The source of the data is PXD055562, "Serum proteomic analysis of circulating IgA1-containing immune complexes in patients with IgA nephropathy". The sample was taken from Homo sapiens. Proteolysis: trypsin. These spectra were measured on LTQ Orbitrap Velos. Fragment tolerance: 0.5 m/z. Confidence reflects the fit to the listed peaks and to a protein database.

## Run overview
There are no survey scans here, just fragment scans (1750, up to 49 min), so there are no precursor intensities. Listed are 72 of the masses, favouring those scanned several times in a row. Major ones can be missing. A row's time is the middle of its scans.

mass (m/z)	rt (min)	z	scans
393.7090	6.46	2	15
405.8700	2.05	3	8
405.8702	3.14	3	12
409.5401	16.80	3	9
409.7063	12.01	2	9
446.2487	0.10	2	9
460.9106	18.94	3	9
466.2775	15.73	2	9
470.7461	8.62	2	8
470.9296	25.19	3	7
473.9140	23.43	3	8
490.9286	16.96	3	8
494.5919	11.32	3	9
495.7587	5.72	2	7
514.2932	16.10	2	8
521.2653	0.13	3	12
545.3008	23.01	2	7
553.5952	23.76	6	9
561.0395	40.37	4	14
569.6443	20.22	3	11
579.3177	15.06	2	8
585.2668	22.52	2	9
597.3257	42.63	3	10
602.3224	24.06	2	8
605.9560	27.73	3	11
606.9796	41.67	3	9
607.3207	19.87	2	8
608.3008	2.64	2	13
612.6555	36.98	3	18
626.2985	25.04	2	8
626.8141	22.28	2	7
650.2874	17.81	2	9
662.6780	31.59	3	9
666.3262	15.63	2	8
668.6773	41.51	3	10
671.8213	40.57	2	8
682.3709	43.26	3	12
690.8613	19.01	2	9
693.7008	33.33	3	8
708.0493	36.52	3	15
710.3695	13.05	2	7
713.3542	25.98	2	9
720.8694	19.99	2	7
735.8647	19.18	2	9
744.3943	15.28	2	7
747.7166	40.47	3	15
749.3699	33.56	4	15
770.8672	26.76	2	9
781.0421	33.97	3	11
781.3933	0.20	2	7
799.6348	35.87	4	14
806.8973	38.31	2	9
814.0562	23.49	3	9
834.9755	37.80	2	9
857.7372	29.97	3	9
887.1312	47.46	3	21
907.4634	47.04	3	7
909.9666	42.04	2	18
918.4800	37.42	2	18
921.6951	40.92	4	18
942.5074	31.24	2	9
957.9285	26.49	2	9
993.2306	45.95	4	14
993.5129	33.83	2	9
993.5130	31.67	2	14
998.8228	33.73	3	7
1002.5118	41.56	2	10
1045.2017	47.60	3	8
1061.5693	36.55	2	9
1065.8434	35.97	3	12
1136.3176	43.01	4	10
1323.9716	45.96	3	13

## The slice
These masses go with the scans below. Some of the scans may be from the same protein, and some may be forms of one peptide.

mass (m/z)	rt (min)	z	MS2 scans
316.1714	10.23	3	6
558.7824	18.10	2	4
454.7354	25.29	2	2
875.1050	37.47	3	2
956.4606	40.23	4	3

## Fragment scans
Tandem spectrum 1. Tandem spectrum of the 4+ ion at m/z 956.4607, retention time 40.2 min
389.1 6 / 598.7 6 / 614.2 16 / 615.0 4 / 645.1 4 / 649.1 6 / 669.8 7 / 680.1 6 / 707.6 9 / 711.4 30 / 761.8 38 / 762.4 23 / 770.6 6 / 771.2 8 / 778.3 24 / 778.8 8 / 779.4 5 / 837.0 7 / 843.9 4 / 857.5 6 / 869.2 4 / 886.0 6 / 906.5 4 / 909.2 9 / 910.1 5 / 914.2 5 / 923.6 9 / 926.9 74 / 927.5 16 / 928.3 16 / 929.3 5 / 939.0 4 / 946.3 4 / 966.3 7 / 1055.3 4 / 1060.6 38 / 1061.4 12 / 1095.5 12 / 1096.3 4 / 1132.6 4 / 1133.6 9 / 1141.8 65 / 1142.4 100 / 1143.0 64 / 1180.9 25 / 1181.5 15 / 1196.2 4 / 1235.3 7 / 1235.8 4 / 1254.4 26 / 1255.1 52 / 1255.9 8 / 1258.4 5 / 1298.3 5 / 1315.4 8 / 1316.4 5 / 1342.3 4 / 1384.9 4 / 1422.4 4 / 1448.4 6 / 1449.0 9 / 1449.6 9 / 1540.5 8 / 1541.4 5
Candidate sequences:
#1 IGRFGYGYGPYQPVPEQPLYPQPYQPQYQQYT | 90%
From: Statherin (STATH, P02808)
Labelled peaks:
778.3 b14^2
927.5 y7
1055.3 y8
1060.6 b19^2
1142.4 b20^2
1181.5 b21-H2O^2
1255.1 b22^2
1315.4 y10
1316.4 y10 iso1
1384.9 b24^2
1449.0 b25^2

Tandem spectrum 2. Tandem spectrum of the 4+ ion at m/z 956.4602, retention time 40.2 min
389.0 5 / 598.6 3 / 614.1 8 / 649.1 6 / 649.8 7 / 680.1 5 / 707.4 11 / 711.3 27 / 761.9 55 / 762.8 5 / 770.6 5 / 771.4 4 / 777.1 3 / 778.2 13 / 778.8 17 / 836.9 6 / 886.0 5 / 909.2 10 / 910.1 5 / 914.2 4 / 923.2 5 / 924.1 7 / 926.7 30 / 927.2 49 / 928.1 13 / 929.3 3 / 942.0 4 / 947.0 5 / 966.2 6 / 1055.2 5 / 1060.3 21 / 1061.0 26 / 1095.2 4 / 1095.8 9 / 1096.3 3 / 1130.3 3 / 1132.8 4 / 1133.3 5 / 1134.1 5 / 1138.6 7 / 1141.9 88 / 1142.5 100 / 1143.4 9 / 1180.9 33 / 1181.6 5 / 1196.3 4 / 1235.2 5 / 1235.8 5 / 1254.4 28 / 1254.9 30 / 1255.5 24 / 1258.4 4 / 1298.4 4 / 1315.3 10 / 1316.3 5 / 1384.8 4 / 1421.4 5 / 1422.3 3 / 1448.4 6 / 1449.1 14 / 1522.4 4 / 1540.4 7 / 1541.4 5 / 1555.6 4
The same precursor as scan 1 and at about the same time. Shared peaks include that scan's b19^2, b20^2, b22^2, b25^2, y7, y8 and y10.
Candidate sequences:
#1 IGRFGYGYGPYQPVPEQPLYPQPYQPQYQQYT | 90%
From: Statherin (STATH, P02808)
Labelled peaks:
680.1 b12^2
778.8 b14^2
909.2 y7-H2O
914.2 b8
927.2 y7
928.1 y7 iso1
1055.2 y8
1061.0 b19^2
1142.5 b20^2
1254.9 b22^2
1298.4 y10-NH3
1315.3 y10
1316.3 y10 iso1
1449.1 b25^2
1522.4 y12-H2O
1540.4 y12
1541.4 y12 iso1
1555.6 b14

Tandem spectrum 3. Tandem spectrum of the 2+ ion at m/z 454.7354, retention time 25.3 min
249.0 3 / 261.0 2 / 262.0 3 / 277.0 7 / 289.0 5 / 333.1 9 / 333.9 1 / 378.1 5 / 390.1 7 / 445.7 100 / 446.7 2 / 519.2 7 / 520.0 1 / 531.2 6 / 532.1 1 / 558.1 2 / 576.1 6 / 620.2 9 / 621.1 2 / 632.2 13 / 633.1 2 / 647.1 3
Candidate sequences:
#1 LYGQWKN | 80%
#2 anything else | 20%
From: THO complex subunit 2 (THOC2, Q8NI27), if the peptide is right
Labelled peaks:
249.0 a2
261.0 y2
277.0 b2
445.7 precursor-H2O^2
558.1 y4-NH3
620.2 a5
632.2 y5
633.1 y5 iso1

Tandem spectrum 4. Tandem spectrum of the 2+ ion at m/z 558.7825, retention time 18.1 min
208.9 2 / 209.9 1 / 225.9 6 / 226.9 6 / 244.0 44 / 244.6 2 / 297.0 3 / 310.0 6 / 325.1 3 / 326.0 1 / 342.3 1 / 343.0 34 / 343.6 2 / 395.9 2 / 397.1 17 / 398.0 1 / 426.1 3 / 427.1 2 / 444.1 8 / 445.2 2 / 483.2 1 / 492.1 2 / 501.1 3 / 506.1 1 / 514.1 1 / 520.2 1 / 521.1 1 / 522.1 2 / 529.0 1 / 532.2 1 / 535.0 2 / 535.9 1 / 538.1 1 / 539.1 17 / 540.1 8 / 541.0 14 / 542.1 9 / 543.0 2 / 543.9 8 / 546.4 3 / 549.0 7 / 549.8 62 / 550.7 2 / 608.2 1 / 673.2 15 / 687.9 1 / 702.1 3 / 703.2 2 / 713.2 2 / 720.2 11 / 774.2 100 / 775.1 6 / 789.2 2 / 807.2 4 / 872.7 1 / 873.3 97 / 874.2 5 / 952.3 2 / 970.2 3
Candidate sequences:
#1 DQVTLYSYK | 99%
From: Inter-alpha-trypsin inhibitor heavy chain H2 (ITIH2, P19823)
Labelled peaks:
225.9 b2-H2O
226.9 b2-NH3
244.0 b2
310.0 y2
325.1 b3-H2O
343.0 b3
397.1 y3
398.0 y3 iso1
426.1 b4-H2O
444.1 b4
445.2 b4 iso1
501.1 y8^2
539.1 b5-H2O
549.8 precursor-H2O^2
673.2 y5
702.1 b6-H2O
720.2 b6
774.2 y6
775.1 y6 iso1
807.2 b7
873.3 y7
874.2 y7 iso1
952.3 b8-H2O
970.2 b8

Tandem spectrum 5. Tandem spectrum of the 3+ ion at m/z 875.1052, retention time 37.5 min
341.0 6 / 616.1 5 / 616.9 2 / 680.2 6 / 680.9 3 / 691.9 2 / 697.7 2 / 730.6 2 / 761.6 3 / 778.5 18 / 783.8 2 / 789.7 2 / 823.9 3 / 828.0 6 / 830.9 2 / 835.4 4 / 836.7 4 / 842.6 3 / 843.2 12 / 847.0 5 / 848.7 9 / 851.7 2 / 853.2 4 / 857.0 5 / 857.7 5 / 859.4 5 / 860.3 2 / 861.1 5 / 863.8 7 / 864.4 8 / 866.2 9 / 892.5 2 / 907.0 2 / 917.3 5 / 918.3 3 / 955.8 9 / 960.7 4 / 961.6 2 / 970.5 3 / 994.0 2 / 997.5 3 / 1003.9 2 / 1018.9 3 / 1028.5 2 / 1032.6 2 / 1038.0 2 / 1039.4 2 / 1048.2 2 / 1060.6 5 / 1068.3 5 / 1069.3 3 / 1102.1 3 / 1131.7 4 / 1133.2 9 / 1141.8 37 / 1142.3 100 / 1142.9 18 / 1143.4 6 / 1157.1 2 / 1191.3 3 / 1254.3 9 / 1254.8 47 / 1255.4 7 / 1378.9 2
Compared with scan 2, the neutral mass is about 1199.52 Da lighter. Recurring here: that scan's b14^2, b19^2, b20^2 and b22^2.
Candidate sequences:
#1 IGRFGYGYGPYQPVPEQPLYPQP | 99%
From: Statherin (STATH, P02808)
Labelled peaks:
778.5 b14^2
842.6 y7
955.8 b17^2
1060.6 b19^2
1133.2 b20-H2O^2
1142.3 b20^2
1254.8 b22^2

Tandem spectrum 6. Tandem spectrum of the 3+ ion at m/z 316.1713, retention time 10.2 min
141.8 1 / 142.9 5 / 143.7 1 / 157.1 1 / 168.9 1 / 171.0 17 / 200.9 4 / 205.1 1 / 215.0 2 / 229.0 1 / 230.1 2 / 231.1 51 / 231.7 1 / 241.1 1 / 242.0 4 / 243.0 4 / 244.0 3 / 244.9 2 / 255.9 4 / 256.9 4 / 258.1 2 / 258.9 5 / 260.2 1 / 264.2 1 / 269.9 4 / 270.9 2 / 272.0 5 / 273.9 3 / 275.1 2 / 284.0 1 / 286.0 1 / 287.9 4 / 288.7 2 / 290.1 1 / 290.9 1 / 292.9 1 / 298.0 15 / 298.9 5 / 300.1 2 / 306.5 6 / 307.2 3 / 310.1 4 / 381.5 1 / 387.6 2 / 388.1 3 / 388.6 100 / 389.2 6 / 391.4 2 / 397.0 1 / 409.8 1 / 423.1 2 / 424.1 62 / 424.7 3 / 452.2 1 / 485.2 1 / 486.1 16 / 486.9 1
Candidate sequences:
#1 VAAEDWKK | 85%
#2 anything else | 15%
From: Immunoglobulin heavy constant alpha 1 (IGHA1, P01876) (or a close relative)
Labelled peaks:
171.0 b2
231.1 y3^2
242.0 b3
388.6 y6^2
424.1 y7^2
486.1 b5

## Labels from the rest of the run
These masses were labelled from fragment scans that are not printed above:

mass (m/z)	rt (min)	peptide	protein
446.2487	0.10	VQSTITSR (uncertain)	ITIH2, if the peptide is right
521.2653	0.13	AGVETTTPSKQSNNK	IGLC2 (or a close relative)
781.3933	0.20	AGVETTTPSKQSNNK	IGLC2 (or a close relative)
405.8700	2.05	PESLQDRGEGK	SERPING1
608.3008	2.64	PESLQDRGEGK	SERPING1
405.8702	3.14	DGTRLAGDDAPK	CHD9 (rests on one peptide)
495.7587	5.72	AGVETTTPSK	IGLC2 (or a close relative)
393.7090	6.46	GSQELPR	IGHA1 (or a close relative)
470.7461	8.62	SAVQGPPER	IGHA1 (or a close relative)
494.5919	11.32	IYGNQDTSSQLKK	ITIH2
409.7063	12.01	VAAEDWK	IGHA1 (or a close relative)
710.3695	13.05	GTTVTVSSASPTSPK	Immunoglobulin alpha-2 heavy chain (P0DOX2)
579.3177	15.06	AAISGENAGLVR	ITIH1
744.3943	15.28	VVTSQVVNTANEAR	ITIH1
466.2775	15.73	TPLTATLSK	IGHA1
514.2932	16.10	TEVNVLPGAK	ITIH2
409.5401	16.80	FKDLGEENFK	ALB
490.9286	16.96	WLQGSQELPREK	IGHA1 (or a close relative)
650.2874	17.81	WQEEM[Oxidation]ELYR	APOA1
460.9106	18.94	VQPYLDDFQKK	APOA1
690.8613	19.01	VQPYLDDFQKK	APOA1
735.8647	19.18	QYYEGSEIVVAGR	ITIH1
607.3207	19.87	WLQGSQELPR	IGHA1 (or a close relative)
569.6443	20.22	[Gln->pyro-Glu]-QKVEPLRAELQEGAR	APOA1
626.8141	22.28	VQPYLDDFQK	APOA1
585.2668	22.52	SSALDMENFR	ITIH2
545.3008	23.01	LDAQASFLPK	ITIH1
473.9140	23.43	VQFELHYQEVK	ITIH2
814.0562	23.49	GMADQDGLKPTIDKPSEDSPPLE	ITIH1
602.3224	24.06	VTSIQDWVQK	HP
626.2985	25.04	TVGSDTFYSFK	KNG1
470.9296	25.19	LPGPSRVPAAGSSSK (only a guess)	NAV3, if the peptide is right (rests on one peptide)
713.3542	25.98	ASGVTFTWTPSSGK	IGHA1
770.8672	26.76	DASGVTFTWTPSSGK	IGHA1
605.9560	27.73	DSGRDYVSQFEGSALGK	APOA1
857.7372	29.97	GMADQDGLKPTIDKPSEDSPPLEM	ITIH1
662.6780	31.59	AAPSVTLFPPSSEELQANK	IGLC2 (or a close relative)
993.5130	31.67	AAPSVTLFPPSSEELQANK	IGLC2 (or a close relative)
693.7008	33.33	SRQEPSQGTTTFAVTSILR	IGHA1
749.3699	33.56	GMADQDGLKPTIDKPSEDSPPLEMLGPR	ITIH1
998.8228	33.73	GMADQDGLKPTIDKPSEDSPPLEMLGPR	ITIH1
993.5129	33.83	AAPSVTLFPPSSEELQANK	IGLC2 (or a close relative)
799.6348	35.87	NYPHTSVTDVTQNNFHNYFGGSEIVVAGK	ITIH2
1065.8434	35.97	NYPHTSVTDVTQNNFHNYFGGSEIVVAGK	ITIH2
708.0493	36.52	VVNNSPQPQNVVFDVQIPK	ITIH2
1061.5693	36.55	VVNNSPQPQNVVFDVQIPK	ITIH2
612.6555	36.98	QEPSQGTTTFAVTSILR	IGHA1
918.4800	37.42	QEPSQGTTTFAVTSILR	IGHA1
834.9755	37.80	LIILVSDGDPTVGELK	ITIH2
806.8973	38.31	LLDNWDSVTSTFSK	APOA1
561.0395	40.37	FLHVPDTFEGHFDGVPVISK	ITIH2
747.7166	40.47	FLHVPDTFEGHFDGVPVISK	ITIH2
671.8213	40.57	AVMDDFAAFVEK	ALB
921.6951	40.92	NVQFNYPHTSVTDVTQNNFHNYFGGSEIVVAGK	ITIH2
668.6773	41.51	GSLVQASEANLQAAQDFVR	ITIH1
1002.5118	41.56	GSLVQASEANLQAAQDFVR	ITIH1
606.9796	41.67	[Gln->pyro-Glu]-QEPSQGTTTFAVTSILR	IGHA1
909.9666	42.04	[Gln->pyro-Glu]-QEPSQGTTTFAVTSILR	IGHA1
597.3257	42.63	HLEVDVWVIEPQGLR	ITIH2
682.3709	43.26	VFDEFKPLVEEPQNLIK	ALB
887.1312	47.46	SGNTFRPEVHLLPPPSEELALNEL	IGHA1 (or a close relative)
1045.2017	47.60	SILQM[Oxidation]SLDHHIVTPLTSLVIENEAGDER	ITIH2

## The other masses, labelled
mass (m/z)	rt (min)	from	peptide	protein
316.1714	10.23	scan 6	VAAEDWKK	IGHA1 (or a close relative)
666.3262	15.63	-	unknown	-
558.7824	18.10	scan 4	DQVTLYSYK	ITIH2
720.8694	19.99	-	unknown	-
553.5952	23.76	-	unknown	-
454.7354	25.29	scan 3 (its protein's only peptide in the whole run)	LYGQWKN (uncertain)	THOC2, if the peptide is right (rests on one peptide)
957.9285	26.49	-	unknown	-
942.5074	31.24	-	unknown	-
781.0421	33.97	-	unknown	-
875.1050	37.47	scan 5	IGRFGYGYGPYQPVPEQPLYPQP	STATH
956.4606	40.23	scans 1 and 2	IGRFGYGYGPYQPVPEQPLYPQPYQPQYQQYT	STATH
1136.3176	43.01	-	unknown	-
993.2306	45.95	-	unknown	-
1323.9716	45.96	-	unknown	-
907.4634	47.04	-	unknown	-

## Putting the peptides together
- Scans 1, 2 and 5: 2 peptides of Statherin (STATH, P02808). These scans cover residues 30-61 of its 62 residues.